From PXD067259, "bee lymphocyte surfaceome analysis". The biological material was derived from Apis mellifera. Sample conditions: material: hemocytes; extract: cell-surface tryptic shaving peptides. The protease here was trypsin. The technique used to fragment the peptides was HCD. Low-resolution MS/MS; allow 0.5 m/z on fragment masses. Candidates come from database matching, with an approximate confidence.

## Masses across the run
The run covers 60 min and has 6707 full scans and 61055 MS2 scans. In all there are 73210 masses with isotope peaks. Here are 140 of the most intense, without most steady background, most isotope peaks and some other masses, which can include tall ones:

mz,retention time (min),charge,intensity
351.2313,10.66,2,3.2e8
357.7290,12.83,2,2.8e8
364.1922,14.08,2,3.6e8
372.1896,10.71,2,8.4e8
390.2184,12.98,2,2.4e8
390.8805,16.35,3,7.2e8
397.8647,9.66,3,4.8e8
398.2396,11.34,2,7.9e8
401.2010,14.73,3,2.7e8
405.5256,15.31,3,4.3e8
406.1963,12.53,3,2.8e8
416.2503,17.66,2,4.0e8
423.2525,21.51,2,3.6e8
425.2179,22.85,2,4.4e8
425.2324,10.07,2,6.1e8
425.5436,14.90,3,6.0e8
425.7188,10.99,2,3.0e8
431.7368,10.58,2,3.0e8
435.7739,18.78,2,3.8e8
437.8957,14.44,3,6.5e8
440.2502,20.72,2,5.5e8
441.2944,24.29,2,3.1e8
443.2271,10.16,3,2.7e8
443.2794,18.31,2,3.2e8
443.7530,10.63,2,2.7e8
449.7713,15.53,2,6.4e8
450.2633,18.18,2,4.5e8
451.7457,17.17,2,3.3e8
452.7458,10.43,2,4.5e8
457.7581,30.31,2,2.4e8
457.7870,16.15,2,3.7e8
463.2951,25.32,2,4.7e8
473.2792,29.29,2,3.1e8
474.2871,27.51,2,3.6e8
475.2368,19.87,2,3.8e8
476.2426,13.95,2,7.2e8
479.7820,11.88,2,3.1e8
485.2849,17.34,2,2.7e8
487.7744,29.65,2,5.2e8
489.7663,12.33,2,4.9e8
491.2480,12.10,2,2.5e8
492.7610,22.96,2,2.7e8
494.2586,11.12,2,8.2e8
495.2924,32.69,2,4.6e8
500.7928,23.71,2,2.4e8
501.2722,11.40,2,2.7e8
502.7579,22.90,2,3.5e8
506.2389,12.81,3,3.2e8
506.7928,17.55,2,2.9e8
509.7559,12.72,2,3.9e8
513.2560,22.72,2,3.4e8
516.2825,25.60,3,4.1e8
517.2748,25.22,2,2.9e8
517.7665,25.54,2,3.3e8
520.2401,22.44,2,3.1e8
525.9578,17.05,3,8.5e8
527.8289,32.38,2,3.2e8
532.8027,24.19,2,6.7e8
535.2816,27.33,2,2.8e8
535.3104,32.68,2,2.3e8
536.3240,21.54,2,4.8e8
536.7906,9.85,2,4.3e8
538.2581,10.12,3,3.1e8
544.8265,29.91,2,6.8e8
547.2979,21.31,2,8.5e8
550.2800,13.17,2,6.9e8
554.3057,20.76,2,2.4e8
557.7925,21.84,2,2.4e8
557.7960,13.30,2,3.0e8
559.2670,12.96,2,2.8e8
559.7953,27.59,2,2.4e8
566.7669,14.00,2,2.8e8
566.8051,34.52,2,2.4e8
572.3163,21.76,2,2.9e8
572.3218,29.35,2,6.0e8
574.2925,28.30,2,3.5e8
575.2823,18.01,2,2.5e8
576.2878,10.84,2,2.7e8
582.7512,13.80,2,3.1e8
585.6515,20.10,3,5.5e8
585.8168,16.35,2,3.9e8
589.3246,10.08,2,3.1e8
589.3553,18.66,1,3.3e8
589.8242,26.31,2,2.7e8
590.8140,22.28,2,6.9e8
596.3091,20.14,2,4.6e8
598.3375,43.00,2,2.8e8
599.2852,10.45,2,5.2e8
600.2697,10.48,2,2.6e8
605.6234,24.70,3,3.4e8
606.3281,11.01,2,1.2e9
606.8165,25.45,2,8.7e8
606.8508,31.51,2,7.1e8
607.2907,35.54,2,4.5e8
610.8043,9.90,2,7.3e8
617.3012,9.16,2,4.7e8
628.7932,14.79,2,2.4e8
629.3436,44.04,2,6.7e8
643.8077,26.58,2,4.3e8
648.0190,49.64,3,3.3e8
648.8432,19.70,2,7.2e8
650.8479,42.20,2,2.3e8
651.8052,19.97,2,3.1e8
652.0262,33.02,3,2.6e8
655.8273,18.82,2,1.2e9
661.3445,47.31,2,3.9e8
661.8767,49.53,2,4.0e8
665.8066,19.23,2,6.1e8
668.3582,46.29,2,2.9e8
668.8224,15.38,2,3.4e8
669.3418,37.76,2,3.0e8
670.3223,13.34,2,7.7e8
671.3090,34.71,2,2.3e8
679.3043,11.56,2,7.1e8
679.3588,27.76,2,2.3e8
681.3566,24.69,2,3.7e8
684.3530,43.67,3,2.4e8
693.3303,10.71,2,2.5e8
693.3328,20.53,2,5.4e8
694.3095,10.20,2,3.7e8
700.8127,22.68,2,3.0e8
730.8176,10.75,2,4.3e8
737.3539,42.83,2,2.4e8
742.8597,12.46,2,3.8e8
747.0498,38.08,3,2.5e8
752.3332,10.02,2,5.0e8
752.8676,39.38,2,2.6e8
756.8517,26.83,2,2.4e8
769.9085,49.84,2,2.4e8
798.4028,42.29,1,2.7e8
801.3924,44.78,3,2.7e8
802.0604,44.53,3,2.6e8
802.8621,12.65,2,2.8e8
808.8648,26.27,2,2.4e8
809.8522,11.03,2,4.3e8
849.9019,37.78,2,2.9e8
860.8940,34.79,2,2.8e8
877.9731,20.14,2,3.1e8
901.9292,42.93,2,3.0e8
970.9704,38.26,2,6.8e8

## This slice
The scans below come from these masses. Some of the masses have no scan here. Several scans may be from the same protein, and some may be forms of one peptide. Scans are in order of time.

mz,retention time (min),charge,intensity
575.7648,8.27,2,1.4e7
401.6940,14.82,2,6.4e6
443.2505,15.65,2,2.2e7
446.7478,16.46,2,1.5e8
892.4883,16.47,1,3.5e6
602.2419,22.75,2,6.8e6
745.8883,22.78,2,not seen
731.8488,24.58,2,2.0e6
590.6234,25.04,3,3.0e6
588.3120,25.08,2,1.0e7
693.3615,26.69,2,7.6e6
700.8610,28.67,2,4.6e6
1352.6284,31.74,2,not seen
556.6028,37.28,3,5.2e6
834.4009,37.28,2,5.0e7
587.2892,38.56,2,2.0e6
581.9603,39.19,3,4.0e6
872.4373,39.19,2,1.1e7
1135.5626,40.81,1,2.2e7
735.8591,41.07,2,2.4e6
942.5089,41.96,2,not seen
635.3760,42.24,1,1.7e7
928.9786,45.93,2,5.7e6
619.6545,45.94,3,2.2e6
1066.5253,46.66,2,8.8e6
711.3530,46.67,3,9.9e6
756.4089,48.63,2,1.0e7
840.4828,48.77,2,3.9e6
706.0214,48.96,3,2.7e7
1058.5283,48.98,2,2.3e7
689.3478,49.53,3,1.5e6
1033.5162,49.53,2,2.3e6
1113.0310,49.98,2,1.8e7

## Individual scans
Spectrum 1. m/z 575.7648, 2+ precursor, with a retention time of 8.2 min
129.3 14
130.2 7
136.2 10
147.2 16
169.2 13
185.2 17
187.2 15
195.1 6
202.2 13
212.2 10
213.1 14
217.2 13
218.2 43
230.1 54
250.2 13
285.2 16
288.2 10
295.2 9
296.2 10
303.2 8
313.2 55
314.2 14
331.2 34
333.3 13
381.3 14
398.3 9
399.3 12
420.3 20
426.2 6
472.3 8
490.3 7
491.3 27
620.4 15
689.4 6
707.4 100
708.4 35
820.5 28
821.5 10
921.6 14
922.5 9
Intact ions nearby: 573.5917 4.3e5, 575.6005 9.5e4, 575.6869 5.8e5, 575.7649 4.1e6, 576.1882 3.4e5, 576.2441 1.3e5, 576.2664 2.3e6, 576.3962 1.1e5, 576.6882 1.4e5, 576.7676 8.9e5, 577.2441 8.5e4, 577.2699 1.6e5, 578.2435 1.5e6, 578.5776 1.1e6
Possible identities: {"DNTISEASDAK": "99%"}
From: ATP synthase subunit alpha (409114, A0A7M7R5I4)
Peaks accounted for: 129.3 -> y1-H2O, 147.2 -> y1, 202.2 -> a2, 212.2 -> b2-H2O, 213.1 -> b2-NH3, 218.2 -> y2, 230.1 -> b2, 303.2 -> a3, 313.2 -> b3-H2O, 331.2 -> b3, 333.3 -> y3, 420.3 -> y4, 426.2 -> b4-H2O, 491.3 -> y5, 620.4 -> y6, 689.4 -> y7-H2O, 707.4 -> y7, 708.4 -> y7 M+1, 820.5 -> y8, 821.5 -> y8 M+1, 921.6 -> y9, 922.5 -> y9 M+1

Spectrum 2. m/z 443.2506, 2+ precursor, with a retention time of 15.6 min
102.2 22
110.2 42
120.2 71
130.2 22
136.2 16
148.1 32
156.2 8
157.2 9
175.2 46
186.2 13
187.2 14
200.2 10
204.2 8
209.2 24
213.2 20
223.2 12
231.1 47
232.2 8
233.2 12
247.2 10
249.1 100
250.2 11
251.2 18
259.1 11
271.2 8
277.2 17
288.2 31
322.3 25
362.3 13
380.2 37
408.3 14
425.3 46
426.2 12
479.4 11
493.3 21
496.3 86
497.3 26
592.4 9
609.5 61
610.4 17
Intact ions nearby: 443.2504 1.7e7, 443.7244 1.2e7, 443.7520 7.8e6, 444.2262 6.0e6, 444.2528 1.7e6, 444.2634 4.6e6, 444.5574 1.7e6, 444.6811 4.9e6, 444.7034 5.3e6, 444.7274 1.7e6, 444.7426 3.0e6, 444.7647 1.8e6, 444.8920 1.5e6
Possible identities: {"EFLAHIR": "99%"}
From: ATP synthase subunit alpha (409114, A0A7M7R5I4)
Peaks accounted for: 102.2 -> a1, 110.2 -> immonium H, 120.2 -> immonium F, 157.2 -> y1-H2O, 175.2 -> y1, 249.1 -> a2, 259.1 -> b2-H2O, 271.2 -> y2-NH3, 277.2 -> b2, 288.2 -> y2, 362.3 -> a3, 408.3 -> y3-NH3, 425.3 -> y3, 426.2 -> y3 M+1, 479.4 -> y4-NH3, 496.3 -> y4, 497.3 -> y4 M+1, 592.4 -> y5-NH3, 609.5 -> y5, 610.4 -> y5 M+1

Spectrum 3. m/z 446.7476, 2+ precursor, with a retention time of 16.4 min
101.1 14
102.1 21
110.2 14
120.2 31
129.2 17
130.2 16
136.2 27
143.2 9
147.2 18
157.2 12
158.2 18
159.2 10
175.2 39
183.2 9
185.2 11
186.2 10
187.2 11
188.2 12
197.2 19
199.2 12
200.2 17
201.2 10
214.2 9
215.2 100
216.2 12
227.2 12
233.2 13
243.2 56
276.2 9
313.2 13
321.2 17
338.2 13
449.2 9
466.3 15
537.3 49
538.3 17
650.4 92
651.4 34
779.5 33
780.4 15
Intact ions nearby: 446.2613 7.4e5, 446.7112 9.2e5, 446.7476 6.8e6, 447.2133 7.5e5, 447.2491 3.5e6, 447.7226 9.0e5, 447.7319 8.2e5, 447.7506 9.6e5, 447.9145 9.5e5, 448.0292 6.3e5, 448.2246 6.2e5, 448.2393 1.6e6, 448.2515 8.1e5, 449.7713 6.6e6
Possible identities: {"LELAQYR": "98%"}
From: ATP synthase subunit alpha (409114, A0A7M7R5I4)
Peaks accounted for: 136.2 -> immonium Y, 157.2 -> y1-H2O, 158.2 -> y1-NH3, 175.2 -> y1, 215.2 -> a2, 243.2 -> b2, 321.2 -> y2-NH3, 338.2 -> y2 or b3-H2O, 449.2 -> y3-NH3, 466.3 -> y3, 537.3 -> y4, 650.4 -> y5, 651.4 -> y5 M+1, 779.5 -> y6, 780.4 -> y6 M+1

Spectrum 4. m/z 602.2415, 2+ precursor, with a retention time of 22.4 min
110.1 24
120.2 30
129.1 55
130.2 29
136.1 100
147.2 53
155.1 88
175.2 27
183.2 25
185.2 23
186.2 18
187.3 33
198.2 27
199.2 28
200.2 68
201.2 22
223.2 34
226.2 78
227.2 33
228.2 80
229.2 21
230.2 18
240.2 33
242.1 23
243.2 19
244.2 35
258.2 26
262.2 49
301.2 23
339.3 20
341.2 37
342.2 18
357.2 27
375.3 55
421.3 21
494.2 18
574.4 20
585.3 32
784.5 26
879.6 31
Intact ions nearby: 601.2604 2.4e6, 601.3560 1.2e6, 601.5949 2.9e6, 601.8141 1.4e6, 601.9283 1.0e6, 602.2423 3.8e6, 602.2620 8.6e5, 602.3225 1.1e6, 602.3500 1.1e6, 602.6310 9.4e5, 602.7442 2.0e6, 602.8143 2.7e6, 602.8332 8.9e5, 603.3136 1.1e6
Possible identities: no reliable match

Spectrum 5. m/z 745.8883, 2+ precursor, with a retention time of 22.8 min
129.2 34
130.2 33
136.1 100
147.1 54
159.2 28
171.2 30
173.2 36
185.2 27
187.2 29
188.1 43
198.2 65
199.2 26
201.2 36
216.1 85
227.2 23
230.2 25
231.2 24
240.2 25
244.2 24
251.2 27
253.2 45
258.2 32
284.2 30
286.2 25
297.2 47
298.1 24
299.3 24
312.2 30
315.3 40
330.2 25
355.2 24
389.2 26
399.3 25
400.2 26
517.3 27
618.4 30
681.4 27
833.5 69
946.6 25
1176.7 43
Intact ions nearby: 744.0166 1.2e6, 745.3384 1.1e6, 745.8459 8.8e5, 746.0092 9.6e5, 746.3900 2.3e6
Possible identities: {"NTVTEISGATQLEK": "99%"}
From: Xaa-Pro aminopeptidase ApepP isoform X1 (410616, A0A7M7R7B5)
Peaks accounted for: 129.2 -> y1-H2O, 147.1 -> y1, 188.1 -> a2, 198.2 -> b2-H2O, 216.1 -> b2, 258.2 -> y2-H2O, 297.2 -> b3-H2O, 315.3 -> b3, 389.2 -> y3, 399.3 -> b4-NH3, 517.3 -> y4, 618.4 -> y5, 833.5 -> y8, 946.6 -> y9, 1176.7 -> y11

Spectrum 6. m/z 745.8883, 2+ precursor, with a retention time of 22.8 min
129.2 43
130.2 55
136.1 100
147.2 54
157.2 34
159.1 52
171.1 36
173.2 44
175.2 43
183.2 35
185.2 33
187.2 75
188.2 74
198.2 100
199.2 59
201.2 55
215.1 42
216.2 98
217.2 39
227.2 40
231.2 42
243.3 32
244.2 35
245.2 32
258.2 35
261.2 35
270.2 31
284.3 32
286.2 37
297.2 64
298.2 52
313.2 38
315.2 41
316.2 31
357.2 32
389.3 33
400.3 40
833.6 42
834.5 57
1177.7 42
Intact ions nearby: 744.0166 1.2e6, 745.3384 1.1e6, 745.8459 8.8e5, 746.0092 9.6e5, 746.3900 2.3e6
Same precursor as scan 5 and at about the same time. The peaks in common include that scan's b2, b3, y1, y3 and y8.
Possible identities: {"NTVTEISGATQLEK": "90%"}
From: Xaa-Pro aminopeptidase ApepP isoform X1 (410616, A0A7M7R7B5)
Peaks accounted for: 129.2 -> y1-H2O, 147.2 -> y1, 198.2 -> b2-H2O, 216.2 -> b2, 297.2 -> b3-H2O, 315.2 -> b3, 389.3 -> y3, 833.6 -> y8

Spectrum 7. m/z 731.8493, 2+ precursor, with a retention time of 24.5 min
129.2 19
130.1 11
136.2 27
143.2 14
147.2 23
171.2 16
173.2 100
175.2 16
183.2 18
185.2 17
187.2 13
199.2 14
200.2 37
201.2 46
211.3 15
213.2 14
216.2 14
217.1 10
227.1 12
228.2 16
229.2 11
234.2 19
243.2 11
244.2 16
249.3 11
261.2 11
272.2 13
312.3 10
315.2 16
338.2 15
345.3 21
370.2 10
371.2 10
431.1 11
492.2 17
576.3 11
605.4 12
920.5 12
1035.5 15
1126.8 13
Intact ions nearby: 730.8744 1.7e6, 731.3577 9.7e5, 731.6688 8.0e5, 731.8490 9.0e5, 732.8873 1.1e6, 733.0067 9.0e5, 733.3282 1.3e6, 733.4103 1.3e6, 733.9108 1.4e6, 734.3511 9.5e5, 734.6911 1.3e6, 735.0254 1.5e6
Possible identities: {"SLNLDDAEIEESK": "99%"}
From: RNA-binding protein 25 isoform X1 (LOC408705, A0A7M7M0D7)
Peaks accounted for: 129.2 -> y1-H2O, 147.2 -> y1, 173.2 -> a2, 183.2 -> b2-H2O, 201.2 -> b2, 216.2 -> y2-H2O, 234.2 -> y2, 315.2 -> b3, 345.3 -> y3-H2O, 492.2 -> y4, 605.4 -> y5, 920.5 -> y8, 1035.5 -> y9

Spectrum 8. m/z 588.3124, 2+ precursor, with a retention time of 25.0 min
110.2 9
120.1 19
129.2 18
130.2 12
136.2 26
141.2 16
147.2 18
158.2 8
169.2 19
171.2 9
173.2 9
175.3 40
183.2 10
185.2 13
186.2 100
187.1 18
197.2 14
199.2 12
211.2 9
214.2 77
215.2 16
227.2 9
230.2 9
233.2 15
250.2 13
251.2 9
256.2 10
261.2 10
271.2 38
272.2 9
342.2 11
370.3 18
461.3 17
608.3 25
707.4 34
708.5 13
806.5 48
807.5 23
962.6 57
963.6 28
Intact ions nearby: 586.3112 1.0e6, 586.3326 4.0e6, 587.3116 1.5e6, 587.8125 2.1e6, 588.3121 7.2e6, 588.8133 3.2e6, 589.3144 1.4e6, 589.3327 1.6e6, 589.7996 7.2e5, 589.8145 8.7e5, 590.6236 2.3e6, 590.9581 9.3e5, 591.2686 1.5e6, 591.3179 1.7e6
Possible identities: {"NVGVVVFGNDR": "99%"}
From: ATP synthase subunit alpha (409114, A0A7M7R5I4)
Peaks accounted for: 120.1 -> immonium F, 158.2 -> y1-NH3, 175.3 -> y1, 186.2 -> a2, 197.2 -> b2-NH3, 214.2 -> b2, 271.2 -> b3, 342.2 -> a4, 370.3 -> b4, 461.3 -> y4, 608.3 -> y5, 707.4 -> y6, 708.5 -> y6 M+1, 806.5 -> y7, 807.5 -> y7 M+1, 962.6 -> y9, 963.6 -> y9 M+1

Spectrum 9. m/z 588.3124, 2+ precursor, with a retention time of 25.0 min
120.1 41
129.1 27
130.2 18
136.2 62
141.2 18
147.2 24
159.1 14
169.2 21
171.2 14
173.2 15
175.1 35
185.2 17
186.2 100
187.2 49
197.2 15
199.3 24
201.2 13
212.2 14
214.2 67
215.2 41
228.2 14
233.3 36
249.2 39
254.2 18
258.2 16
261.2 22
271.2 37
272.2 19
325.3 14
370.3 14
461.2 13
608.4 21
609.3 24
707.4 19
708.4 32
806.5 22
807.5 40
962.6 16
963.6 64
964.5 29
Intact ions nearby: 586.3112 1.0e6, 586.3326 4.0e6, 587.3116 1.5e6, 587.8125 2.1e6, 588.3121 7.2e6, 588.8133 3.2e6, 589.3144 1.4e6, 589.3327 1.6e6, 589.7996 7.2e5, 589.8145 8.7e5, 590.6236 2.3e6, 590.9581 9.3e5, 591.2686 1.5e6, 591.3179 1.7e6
The same precursor as scan 8 and at about the same time. The peaks in common include scan 8's b3, b4, y1, y4, y5, y6, y7 and y9.
Possible identities: {"NVGVVVFGNDR": "99%"}
From: ATP synthase subunit alpha (409114, A0A7M7R5I4)
Peaks accounted for: 120.1 -> immonium F, 175.1 -> y1, 186.2 -> a2, 197.2 -> b2-NH3, 214.2 -> b2, 254.2 -> b3-NH3, 271.2 -> b3, 370.3 -> b4, 461.2 -> y4, 608.4 -> y5, 707.4 -> y6, 806.5 -> y7, 962.6 -> y9

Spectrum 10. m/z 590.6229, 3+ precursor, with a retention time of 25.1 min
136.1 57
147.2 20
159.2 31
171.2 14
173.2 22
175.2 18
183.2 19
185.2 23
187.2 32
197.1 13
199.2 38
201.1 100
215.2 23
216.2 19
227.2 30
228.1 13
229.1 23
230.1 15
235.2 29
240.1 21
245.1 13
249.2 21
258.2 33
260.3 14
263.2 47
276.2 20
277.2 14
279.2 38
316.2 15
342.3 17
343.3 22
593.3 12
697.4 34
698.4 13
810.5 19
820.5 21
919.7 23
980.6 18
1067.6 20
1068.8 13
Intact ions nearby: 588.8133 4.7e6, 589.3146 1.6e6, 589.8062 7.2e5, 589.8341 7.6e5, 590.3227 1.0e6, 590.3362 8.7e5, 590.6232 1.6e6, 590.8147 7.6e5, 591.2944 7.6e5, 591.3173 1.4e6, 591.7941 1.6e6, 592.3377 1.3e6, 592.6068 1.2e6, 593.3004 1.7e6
Possible identities: {"DLADELTAPRPEGEEK": "25%", "none of these": "75%"}
From: DNA replication licensing factor MCM5 (LOC551903, A0A7M7R9V2), if the peptide is right
Peaks accounted for: 147.2 -> y1, 201.1 -> a2, 229.1 -> b2, 258.2 -> y2-H2O, 276.2 -> y2

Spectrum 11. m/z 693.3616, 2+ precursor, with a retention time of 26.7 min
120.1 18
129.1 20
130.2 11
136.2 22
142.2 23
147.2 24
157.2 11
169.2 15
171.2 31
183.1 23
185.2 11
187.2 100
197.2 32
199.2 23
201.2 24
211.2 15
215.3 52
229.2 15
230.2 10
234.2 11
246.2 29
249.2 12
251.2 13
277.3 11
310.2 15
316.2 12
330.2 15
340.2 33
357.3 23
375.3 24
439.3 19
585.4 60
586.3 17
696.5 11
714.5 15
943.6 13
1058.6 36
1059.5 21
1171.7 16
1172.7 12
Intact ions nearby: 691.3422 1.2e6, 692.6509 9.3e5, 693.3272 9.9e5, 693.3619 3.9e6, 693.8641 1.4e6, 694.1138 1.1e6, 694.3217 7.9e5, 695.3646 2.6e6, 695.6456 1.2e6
Possible identities: {"ITLDNDEPIEVK": "99%"}
From: Glucose dehydrogenase [FAD, quinone] (LOC408603, A0A7M7R2N0)
Peaks accounted for: 129.1 -> y1-H2O, 147.2 -> y1, 187.2 -> a2, 197.2 -> b2-H2O, 215.3 -> b2, 229.2 -> y2-NH3, 246.2 -> y2, 310.2 -> b3-H2O, 357.3 -> y3-H2O, 375.3 -> y3, 585.4 -> y5, 586.3 -> y5 M+1, 696.5 -> y6-H2O, 714.5 -> y6, 943.6 -> y8, 1058.6 -> y9, 1059.5 -> y9 M+1, 1171.7 -> y10, 1172.7 -> y10 M+1

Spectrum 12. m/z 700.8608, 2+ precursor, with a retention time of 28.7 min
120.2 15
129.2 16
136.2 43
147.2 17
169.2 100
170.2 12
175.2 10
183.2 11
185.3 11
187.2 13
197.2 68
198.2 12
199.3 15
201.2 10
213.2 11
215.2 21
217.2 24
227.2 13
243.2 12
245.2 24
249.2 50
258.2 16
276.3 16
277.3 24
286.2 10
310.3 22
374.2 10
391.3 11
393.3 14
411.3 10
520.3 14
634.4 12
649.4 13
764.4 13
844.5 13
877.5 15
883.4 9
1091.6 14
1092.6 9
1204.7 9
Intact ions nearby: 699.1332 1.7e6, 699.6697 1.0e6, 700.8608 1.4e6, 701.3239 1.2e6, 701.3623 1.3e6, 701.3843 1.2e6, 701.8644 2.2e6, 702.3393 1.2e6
Possible identities: {"PVITIIDEEDEK": "99%"}
From: RNA-binding protein 25 isoform X1 (LOC408705, A0A7M7M0D7)
Peaks accounted for: 129.2 -> y1-H2O, 147.2 -> y1, 169.2 -> a2, 197.2 -> b2, 258.2 -> y2-H2O, 276.3 -> y2, 310.3 -> b3, 391.3 -> y3, 393.3 -> b4-H2O, 411.3 -> b4, 520.3 -> y4, 649.4 -> y5, 764.4 -> y6, 877.5 -> y7, 1091.6 -> y9, 1092.6 -> y9 M+1, 1204.7 -> y10

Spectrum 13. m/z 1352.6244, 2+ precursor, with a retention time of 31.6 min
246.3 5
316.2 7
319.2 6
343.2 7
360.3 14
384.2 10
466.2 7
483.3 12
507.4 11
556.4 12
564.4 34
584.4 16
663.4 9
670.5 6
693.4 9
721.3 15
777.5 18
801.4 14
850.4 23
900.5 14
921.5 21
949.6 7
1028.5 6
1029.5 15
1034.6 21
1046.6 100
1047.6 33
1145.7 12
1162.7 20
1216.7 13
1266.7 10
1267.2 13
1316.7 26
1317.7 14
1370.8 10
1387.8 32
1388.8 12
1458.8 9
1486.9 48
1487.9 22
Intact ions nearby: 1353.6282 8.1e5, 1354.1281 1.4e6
Possible identities: no confident match

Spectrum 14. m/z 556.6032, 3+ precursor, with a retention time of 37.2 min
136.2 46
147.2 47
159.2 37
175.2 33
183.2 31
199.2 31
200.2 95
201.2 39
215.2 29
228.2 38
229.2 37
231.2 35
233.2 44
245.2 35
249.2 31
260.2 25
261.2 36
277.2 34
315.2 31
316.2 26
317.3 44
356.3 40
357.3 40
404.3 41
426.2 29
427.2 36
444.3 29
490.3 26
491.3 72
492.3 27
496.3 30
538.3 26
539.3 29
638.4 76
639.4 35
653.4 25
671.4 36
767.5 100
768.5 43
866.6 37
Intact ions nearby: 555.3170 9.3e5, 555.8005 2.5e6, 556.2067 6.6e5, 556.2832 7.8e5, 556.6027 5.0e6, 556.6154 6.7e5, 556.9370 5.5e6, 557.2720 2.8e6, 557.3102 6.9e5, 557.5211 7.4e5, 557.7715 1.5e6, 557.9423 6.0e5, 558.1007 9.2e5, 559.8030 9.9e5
Possible identities: {"NIQADEMVEFSSGLK": "99%"}
From: ATP synthase subunit alpha (409114, A0A7M7R5I4)
Peaks accounted for: 147.2 -> y1, 200.2 -> a2, 228.2 -> b2, 260.2 -> y2, 317.3 -> y3, 356.3 -> b3, 404.3 -> y4, 427.2 -> b4, 490.3 -> y9-H2O++, 491.3 -> y5, 492.3 -> y5 M+1, 638.4 -> y6, 639.4 -> y6 M+1, 653.4 -> b6-H2O, 671.4 -> b6, 767.5 -> y7, 768.5 -> y7 M+1, 866.6 -> y8

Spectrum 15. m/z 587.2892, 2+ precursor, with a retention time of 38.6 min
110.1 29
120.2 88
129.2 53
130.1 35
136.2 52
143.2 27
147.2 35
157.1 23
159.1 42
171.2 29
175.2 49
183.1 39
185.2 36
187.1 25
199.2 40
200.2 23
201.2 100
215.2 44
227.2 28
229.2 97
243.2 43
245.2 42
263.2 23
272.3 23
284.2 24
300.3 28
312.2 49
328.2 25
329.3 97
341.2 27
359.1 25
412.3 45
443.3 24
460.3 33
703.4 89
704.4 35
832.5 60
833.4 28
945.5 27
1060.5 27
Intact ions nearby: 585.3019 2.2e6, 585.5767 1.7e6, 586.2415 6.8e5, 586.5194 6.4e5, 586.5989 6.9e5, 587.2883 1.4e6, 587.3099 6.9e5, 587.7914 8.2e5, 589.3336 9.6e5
Possible identities: {"IDIEGWMPGR": "99%"}
From: serine--tRNA ligase (724712, A0A7M7GPE5)
Peaks accounted for: 157.1 -> y1-H2O, 159.1 -> immonium W, 175.2 -> y1, 201.2 -> a2, 215.2 -> y2-NH3, 229.2 -> b2, 312.2 -> y3-NH3, 329.3 -> y3, 443.3 -> y4-NH3 or a4, 460.3 -> y4, 703.4 -> y6, 704.4 -> y6 M+1, 832.5 -> y7, 833.4 -> y7 M+1, 945.5 -> y8, 1060.5 -> y9

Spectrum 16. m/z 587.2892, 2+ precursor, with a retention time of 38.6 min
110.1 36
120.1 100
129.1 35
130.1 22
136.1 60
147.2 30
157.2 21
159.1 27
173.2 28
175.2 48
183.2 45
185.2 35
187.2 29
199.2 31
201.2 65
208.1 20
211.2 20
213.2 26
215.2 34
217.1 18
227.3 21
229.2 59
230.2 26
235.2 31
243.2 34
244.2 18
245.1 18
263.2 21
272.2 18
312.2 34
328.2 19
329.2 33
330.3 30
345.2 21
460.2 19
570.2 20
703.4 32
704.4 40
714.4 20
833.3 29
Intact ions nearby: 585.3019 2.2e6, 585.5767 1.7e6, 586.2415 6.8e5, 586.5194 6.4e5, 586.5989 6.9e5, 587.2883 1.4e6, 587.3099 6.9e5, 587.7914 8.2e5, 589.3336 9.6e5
The same precursor as scan 15 and at about the same time. Shared peaks include scan 15's b2, y1, y3, y4 and y6.
Possible identities: {"IDIEGWMPGR": "98%"}
From: serine--tRNA ligase (724712, A0A7M7GPE5)
Peaks accounted for: 157.2 -> y1-H2O, 159.1 -> immonium W, 175.2 -> y1, 201.2 -> a2, 211.2 -> b2-H2O, 229.2 -> b2, 329.2 -> y3, 460.2 -> y4, 703.4 -> y6, 714.4 -> b6

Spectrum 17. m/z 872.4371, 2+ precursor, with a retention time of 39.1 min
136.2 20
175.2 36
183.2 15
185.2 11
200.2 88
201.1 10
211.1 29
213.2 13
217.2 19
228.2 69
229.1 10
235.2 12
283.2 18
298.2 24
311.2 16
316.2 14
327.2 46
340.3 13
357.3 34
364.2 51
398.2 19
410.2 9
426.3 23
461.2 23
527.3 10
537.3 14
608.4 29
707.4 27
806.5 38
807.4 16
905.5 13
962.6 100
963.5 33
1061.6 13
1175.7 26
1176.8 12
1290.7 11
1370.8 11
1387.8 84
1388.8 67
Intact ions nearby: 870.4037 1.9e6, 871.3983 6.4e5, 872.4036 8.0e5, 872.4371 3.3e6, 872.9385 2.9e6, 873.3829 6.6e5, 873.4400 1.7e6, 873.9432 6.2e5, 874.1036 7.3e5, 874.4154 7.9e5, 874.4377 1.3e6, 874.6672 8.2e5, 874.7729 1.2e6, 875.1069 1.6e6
Relative to scan 8, the neutral mass is about 568.25 Da heavier. Recurring here: scan 8's y1, y4, y5, y6, y7 and y9.
Possible identities: {"NLEPDNVGVVVFGNDR": "99%"}
From: ATP synthase subunit alpha (409114, A0A7M7R5I4)
Peaks accounted for: 175.2 -> y1, 200.2 -> a2, 211.1 -> b2-NH3, 228.2 -> b2, 340.3 -> b3-NH3, 357.3 -> b3, 426.3 -> a4, 461.2 -> y4, 608.4 -> y5, 707.4 -> y6, 806.5 -> y7, 807.4 -> y7 M+1, 905.5 -> y8, 962.6 -> y9, 963.5 -> y9 M+1, 1061.6 -> y10, 1175.7 -> y11, 1176.8 -> y11 M+1, 1290.7 -> y12, 1370.8 -> y13-NH3, 1387.8 -> y13, 1388.8 -> y13 M+1

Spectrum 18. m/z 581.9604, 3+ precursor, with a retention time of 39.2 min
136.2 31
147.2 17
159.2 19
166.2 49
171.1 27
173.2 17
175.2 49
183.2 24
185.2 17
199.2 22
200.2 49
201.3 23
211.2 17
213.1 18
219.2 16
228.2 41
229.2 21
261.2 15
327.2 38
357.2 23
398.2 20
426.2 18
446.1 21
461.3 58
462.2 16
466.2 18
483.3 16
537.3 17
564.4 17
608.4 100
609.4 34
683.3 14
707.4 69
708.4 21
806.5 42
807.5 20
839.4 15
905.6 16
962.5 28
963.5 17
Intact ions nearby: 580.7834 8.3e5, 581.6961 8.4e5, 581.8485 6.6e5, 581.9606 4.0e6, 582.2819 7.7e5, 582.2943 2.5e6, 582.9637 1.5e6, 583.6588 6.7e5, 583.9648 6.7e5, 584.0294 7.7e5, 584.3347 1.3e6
Same neutral mass as scan 17, at another charge and at about the same time. Recurring here: scan 17's b3, y1, y4, y5, y6, y7, y8 and y9.
Possible identities: {"NLEPDNVGVVVFGNDR": "99%"}
From: ATP synthase subunit alpha (409114, A0A7M7R5I4)
Peaks accounted for: 175.2 -> y1, 200.2 -> a2, 211.2 -> b2-NH3, 228.2 -> b2, 357.2 -> b3, 461.3 -> y4, 462.2 -> y4 M+1, 608.4 -> y5, 609.4 -> y5 M+1, 683.3 -> b6, 707.4 -> y6, 708.4 -> y6 M+1, 806.5 -> y7, 807.5 -> y7 M+1, 839.4 -> b8, 905.6 -> y8, 962.5 -> y9, 963.5 -> y9 M+1

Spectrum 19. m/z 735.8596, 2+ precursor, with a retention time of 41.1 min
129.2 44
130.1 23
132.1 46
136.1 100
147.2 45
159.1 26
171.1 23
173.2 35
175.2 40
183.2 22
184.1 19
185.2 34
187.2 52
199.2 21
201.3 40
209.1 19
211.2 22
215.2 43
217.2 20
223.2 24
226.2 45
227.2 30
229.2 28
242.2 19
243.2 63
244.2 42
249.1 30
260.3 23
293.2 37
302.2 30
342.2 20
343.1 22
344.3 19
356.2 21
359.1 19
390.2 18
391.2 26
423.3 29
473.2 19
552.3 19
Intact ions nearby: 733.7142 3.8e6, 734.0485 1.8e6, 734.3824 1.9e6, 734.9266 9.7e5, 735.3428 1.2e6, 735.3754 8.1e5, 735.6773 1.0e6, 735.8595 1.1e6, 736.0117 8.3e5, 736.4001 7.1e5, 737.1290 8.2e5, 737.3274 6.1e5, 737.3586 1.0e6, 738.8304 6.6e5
Possible identities: {"NQLDDAVYEYLK": "99%"}
From: Glucose dehydrogenase [FAD, quinone] (LOC408603, A0A7M7R2N0)
Peaks accounted for: 129.2 -> y1-H2O, 136.1 -> immonium Y, 147.2 -> y1, 215.2 -> a2, 226.2 -> b2-NH3, 242.2 -> y2-H2O, 243.2 -> b2, 260.3 -> y2, 356.2 -> b3, 423.3 -> y3, 552.3 -> y4

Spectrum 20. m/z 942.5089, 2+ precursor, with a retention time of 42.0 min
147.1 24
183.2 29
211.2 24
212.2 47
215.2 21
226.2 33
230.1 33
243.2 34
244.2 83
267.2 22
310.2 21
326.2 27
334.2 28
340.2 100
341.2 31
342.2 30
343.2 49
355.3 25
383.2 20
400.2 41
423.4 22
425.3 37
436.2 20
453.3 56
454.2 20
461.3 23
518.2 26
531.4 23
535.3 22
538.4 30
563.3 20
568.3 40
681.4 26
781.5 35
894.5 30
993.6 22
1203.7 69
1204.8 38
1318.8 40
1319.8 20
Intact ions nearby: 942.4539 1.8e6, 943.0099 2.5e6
Possible identities: {"IPNQIDPIVLSYGTEPK": "99%"}
From: serine--tRNA ligase (724712, A0A7M7GPE5)
Peaks accounted for: 147.1 -> y1, 183.2 -> a2, 211.2 -> b2, 226.2 -> y2-H2O, 244.2 -> y2, 355.3 -> y3-H2O, 425.3 -> a4, 436.2 -> b4-NH3, 453.3 -> b4, 454.2 -> b4 M+1, 531.4 -> y5, 538.4 -> a5, 681.4 -> b6, 781.5 -> y7, 894.5 -> y8, 993.6 -> y9, 1203.7 -> y11, 1204.8 -> y11 M+1, 1318.8 -> y12, 1319.8 -> y12 M+1

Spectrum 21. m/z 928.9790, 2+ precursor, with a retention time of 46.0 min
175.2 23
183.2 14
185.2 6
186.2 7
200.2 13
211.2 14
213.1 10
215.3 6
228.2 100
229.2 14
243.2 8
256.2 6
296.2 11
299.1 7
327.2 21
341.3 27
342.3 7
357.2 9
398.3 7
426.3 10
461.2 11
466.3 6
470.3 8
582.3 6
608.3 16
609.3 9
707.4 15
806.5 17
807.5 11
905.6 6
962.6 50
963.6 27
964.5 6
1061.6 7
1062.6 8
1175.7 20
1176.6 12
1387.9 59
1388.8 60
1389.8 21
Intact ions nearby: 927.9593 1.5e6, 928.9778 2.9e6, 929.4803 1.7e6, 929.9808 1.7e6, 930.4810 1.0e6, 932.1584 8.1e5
Against scan 17, this peptide measures about 113.08 Da heavier. Shared peaks include scan 17's y5, y6, y7, y8, y9, y10, y11 and y13. Shifted by that mass: that scan's b2 to 341.3 (b3 here), b3 to 470.3 (b4 here).
Possible identities: {"LNLEPDNVGVVVFGNDR": "99%"}
From: ATP synthase subunit alpha (409114, A0A7M7R5I4)
Peaks accounted for: 175.2 -> y1, 200.2 -> a2, 211.2 -> b2-NH3, 228.2 -> b2, 341.3 -> b3, 461.2 -> y4, 470.3 -> b4, 608.3 -> y5, 707.4 -> y6, 806.5 -> y7, 807.5 -> y7 M+1, 905.6 -> y8, 962.6 -> y9, 963.6 -> y9 M+1, 1061.6 -> y10, 1175.7 -> y11, 1176.6 -> y11 M+1, 1387.9 -> y13, 1388.8 -> y13 M+1

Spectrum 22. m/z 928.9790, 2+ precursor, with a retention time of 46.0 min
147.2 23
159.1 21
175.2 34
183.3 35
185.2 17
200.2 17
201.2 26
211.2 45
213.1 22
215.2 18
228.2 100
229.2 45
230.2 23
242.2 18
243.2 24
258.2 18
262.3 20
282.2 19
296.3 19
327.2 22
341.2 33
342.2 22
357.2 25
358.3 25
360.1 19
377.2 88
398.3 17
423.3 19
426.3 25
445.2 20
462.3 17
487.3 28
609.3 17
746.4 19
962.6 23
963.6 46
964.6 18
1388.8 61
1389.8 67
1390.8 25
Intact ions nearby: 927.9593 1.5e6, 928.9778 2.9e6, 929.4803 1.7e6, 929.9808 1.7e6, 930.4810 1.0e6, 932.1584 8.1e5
Possible identities: {"LNLEPDNVGVVVFGNDR": "30%", "none of these": "70%"}
From: ATP synthase subunit alpha (409114, A0A7M7R5I4), if the peptide is right
Peaks accounted for: 175.2 -> y1, 200.2 -> a2, 211.2 -> b2-NH3, 228.2 -> b2, 341.2 -> b3, 962.6 -> y9

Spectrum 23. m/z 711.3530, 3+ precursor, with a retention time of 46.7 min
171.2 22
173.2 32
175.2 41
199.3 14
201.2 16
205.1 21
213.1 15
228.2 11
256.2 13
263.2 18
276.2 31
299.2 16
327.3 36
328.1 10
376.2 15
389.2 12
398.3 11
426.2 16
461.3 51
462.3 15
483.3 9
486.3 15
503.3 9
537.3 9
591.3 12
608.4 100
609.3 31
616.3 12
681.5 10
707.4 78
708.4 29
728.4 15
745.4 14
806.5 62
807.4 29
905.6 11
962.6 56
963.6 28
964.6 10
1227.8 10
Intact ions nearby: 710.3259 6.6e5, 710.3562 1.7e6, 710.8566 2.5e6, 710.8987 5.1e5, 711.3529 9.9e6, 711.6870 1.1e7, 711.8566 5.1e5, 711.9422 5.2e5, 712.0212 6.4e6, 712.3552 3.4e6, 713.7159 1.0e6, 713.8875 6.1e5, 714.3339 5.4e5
Relative to scan 21, this peptide measures about 275.09 Da heavier. The peaks in common include that scan's y1, y4, y5, y6, y7, y8 and y9. Shifted by that mass: scan 21's b2 to 503.3 (b5 here), b3 to 616.3 (b6 here), b4 to 745.4 (b7 here).
Possible identities: {"GM(ox)ALNLEPDNVGVVVFGNDR": "99%"}
From: ATP synthase subunit alpha (409114, A0A7M7R5I4)
Peaks accounted for: 175.2 -> y1, 205.1 -> b2, 276.2 -> b3, 389.2 -> b4, 461.3 -> y4, 462.3 -> y4 M+1, 486.3 -> b5-NH3, 503.3 -> b5, 591.3 -> y5-NH3, 608.4 -> y5, 609.3 -> y5 M+1, 616.3 -> b6, 707.4 -> y6, 708.4 -> y6 M+1, 728.4 -> b7-NH3, 745.4 -> b7, 806.5 -> y7, 807.4 -> y7 M+1, 905.6 -> y8, 962.6 -> y9, 963.6 -> y9 M+1

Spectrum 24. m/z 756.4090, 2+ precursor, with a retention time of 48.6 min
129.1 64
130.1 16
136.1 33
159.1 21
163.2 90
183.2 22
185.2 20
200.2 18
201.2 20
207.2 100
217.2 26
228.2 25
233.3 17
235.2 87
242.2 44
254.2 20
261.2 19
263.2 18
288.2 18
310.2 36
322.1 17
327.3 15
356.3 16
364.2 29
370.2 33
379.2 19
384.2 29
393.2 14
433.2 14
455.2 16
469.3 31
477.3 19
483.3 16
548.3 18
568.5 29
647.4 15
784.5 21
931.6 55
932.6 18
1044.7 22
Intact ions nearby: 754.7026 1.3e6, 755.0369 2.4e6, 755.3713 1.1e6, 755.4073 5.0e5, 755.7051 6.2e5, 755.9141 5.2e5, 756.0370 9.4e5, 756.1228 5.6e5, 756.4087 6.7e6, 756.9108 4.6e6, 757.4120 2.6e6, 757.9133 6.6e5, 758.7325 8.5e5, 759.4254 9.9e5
Possible identities: {"LKQVVTDFLASFSG": "99%"}
From: ATP synthase subunit alpha (409114, A0A7M7R5I4)
Peaks accounted for: 163.2 -> y2, 242.2 -> b2, 310.2 -> y3, 370.2 -> b3, 379.2 -> y4-H2O, 469.3 -> b4, 568.5 -> b5, 784.5 -> b7, 931.6 -> b8, 932.6 -> b8 M+1, 1044.7 -> b9

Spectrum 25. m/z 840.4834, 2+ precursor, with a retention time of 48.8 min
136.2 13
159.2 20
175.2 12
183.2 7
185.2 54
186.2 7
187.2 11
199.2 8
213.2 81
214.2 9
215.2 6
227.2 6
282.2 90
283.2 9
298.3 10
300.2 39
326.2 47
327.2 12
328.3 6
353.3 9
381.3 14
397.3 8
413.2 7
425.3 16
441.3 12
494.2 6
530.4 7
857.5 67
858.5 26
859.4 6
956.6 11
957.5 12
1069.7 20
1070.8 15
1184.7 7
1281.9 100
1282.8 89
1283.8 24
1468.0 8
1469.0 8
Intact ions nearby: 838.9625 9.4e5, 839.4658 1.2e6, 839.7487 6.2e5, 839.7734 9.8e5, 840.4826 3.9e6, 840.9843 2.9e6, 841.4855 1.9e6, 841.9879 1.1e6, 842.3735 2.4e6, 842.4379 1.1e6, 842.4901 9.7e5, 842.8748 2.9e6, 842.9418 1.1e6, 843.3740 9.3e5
Possible identities: {"LVSVPDIVPTEIIER": "99%"}
From: serine--tRNA ligase (724712, A0A7M7GPE5)
Peaks accounted for: 175.2 -> y1, 185.2 -> a2, 213.2 -> b2, 282.2 -> b3-H2O, 300.2 -> b3, 381.3 -> b4-H2O, 530.4 -> y4, 857.5 -> y7, 858.5 -> y7 M+1, 956.6 -> y8, 1069.7 -> y9, 1070.8 -> y9 M+1, 1184.7 -> y10, 1281.9 -> y11, 1282.8 -> y11 M+1, 1468.0 -> y13, 1469.0 -> y13 M+1

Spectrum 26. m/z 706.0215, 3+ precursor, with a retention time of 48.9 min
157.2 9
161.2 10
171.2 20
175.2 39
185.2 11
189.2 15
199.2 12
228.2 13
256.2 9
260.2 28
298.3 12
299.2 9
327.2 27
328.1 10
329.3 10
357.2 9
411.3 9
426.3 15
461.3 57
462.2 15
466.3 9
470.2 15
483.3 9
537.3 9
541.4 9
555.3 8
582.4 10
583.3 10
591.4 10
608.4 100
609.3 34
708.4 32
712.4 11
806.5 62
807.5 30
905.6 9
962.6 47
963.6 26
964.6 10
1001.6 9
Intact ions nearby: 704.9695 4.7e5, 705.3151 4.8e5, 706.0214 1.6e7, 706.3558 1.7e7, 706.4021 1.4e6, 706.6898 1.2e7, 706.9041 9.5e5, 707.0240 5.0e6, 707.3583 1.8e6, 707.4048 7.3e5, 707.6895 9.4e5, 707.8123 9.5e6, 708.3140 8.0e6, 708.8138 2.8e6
Against scan 23, the neutral mass is about 15.99 Da lighter. Recurring here: scan 23's y1, y4, y5, y7, y8 and y9. Moved by the same mass: that scan's b2 to 189.2, b3 to 260.2.
Possible identities: {"GMALNLEPDNVGVVVFGNDR": "90%"}
From: ATP synthase subunit alpha (409114, A0A7M7R5I4)
Peaks accounted for: 157.2 -> y1-H2O, 161.2 -> a2, 171.2 -> b2-H2O, 175.2 -> y1, 189.2 -> b2, 260.2 -> b3, 461.3 -> y4, 462.2 -> y4 M+1, 470.2 -> b5-NH3, 582.4 -> b6-H2O, 583.3 -> b6-NH3, 591.4 -> y5-NH3, 608.4 -> y5, 609.3 -> y5 M+1, 712.4 -> b7-NH3, 806.5 -> y7, 807.5 -> y7 M+1, 905.6 -> y8, 962.6 -> y9, 963.6 -> y9 M+1

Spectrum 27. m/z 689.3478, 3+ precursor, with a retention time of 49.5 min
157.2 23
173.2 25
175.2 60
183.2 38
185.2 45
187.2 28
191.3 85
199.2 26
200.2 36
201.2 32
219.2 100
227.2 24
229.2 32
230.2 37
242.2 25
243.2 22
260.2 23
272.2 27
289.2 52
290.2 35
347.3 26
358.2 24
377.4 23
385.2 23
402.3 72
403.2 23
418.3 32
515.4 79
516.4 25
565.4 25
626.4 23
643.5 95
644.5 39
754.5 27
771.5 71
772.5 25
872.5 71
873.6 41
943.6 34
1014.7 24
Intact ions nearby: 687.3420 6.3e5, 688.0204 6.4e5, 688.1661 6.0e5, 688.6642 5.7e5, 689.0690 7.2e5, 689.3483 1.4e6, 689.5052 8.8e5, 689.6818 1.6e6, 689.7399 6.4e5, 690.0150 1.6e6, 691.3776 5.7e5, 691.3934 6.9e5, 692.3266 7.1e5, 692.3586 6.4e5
Possible identities: {"AFAQFGSDLDAATQQLLNR": "99%"}
From: ATP synthase subunit alpha (409114, A0A7M7R5I4)
Peaks accounted for: 157.2 -> y1-H2O, 175.2 -> y1, 191.3 -> a2, 219.2 -> b2, 272.2 -> b3-H2O or y2-NH3, 289.2 -> y2, 385.2 -> y3-NH3, 402.3 -> y3, 403.2 -> y3 M+1, 418.3 -> b4, 515.4 -> y4, 516.4 -> y4 M+1, 565.4 -> b5 or y10++, 626.4 -> y5-NH3, 643.5 -> y5, 644.5 -> y5 M+1, 754.5 -> y6-NH3, 771.5 -> y6, 772.5 -> y6 M+1, 872.5 -> y7, 873.6 -> y7 M+1, 943.6 -> y8, 1014.7 -> y9

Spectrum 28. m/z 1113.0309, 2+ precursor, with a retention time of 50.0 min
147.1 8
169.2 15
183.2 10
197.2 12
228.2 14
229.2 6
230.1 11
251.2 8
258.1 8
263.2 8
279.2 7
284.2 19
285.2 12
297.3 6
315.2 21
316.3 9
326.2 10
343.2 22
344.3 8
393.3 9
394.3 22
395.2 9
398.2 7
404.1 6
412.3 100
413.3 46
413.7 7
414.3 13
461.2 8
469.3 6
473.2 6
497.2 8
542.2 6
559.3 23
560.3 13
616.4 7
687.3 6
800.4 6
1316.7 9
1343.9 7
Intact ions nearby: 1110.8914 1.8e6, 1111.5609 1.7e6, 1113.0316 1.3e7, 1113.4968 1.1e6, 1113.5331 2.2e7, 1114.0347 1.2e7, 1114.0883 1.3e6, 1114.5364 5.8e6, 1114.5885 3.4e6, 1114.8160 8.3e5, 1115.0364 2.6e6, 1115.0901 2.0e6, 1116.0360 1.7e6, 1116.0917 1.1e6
Possible identities: no reliable match

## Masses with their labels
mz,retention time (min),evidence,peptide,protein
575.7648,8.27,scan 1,DNTISEASDAK,ATP synthase subunit alpha (A0A7M7R5I4)
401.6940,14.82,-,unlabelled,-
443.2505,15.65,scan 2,EFLAHIR,ATP synthase subunit alpha (A0A7M7R5I4)
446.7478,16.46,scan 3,LELAQYR,ATP synthase subunit alpha (A0A7M7R5I4)
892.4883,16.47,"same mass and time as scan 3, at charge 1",LELAQYR,ATP synthase subunit alpha (A0A7M7R5I4)
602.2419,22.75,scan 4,unlabelled,-
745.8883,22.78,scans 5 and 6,NTVTEISGATQLEK,Xaa-Pro aminopeptidase ApepP isoform X1 (A0A7M7R7B5)
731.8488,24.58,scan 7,SLNLDDAEIEESK,RNA-binding protein 25 isoform X1 (A0A7M7M0D7)
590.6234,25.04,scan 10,DLADELTAPRPEGEEK (only a guess),"DNA replication licensing factor MCM5 (A0A7M7R9V2), if the peptide is right"
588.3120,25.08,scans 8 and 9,NVGVVVFGNDR,ATP synthase subunit alpha (A0A7M7R5I4)
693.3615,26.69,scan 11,ITLDNDEPIEVK,"Glucose dehydrogenase [FAD, quinone] (A0A7M7R2N0)"
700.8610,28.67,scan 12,PVITIIDEEDEK,RNA-binding protein 25 isoform X1 (A0A7M7M0D7)
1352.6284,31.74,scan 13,unlabelled,-
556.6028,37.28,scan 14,NIQADEMVEFSSGLK,ATP synthase subunit alpha (A0A7M7R5I4)
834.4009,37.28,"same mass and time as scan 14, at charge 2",NIQADEMVEFSSGLK,ATP synthase subunit alpha (A0A7M7R5I4)
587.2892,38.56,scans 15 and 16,IDIEGWMPGR,serine--tRNA ligase (A0A7M7GPE5)
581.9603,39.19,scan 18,NLEPDNVGVVVFGNDR,ATP synthase subunit alpha (A0A7M7R5I4)
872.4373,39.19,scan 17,NLEPDNVGVVVFGNDR,ATP synthase subunit alpha (A0A7M7R5I4)
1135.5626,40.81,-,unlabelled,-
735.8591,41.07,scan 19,NQLDDAVYEYLK,"Glucose dehydrogenase [FAD, quinone] (A0A7M7R2N0)"
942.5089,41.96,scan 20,IPNQIDPIVLSYGTEPK,serine--tRNA ligase (A0A7M7GPE5)
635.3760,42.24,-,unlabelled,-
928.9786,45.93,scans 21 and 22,LNLEPDNVGVVVFGNDR,ATP synthase subunit alpha (A0A7M7R5I4)
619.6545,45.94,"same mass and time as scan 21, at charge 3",LNLEPDNVGVVVFGNDR,ATP synthase subunit alpha (A0A7M7R5I4)
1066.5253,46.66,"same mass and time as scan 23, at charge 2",GM(ox)ALNLEPDNVGVVVFGNDR,ATP synthase subunit alpha (A0A7M7R5I4)
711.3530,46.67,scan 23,GM(ox)ALNLEPDNVGVVVFGNDR,ATP synthase subunit alpha (A0A7M7R5I4)
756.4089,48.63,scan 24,LKQVVTDFLASFSG,ATP synthase subunit alpha (A0A7M7R5I4)
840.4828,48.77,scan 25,LVSVPDIVPTEIIER,serine--tRNA ligase (A0A7M7GPE5)
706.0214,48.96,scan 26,GMALNLEPDNVGVVVFGNDR,ATP synthase subunit alpha (A0A7M7R5I4)
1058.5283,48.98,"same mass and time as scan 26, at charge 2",GMALNLEPDNVGVVVFGNDR,ATP synthase subunit alpha (A0A7M7R5I4)
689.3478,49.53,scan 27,AFAQFGSDLDAATQQLLNR,ATP synthase subunit alpha (A0A7M7R5I4)
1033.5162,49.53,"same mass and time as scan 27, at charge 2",AFAQFGSDLDAATQQLLNR,ATP synthase subunit alpha (A0A7M7R5I4)
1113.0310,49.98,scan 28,unlabelled,-

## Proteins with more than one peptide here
- Scans 1, 2, 3, 8, 9, 14, 17, 18, 21, 23, 24, 26 and 27: 10 peptides of ATP synthase subunit alpha (409114, A0A7M7R5I4). These scans cover residues 83-117, 429-435, 439-457, 504-510 and 523-547 of its 547 residues. Scan 22 may belong here too.
- Scans 7 and 12: 2 peptides of RNA-binding protein 25 isoform X1 (LOC408705, A0A7M7M0D7). These scans cover residues 230-242 and 548-559 of its 886 residues.
- Scans 11 and 19: 2 peptides of Glucose dehydrogenase [FAD, quinone] (LOC408603, A0A7M7R2N0). These scans cover residues 293-304 and 376-387 of its 621 residues.
- Scans 15, 16, 20 and 25: 3 peptides of serine--tRNA ligase (724712, A0A7M7GPE5). These scans cover residues 92-108, 178-192 and 322-331 of its 427 residues.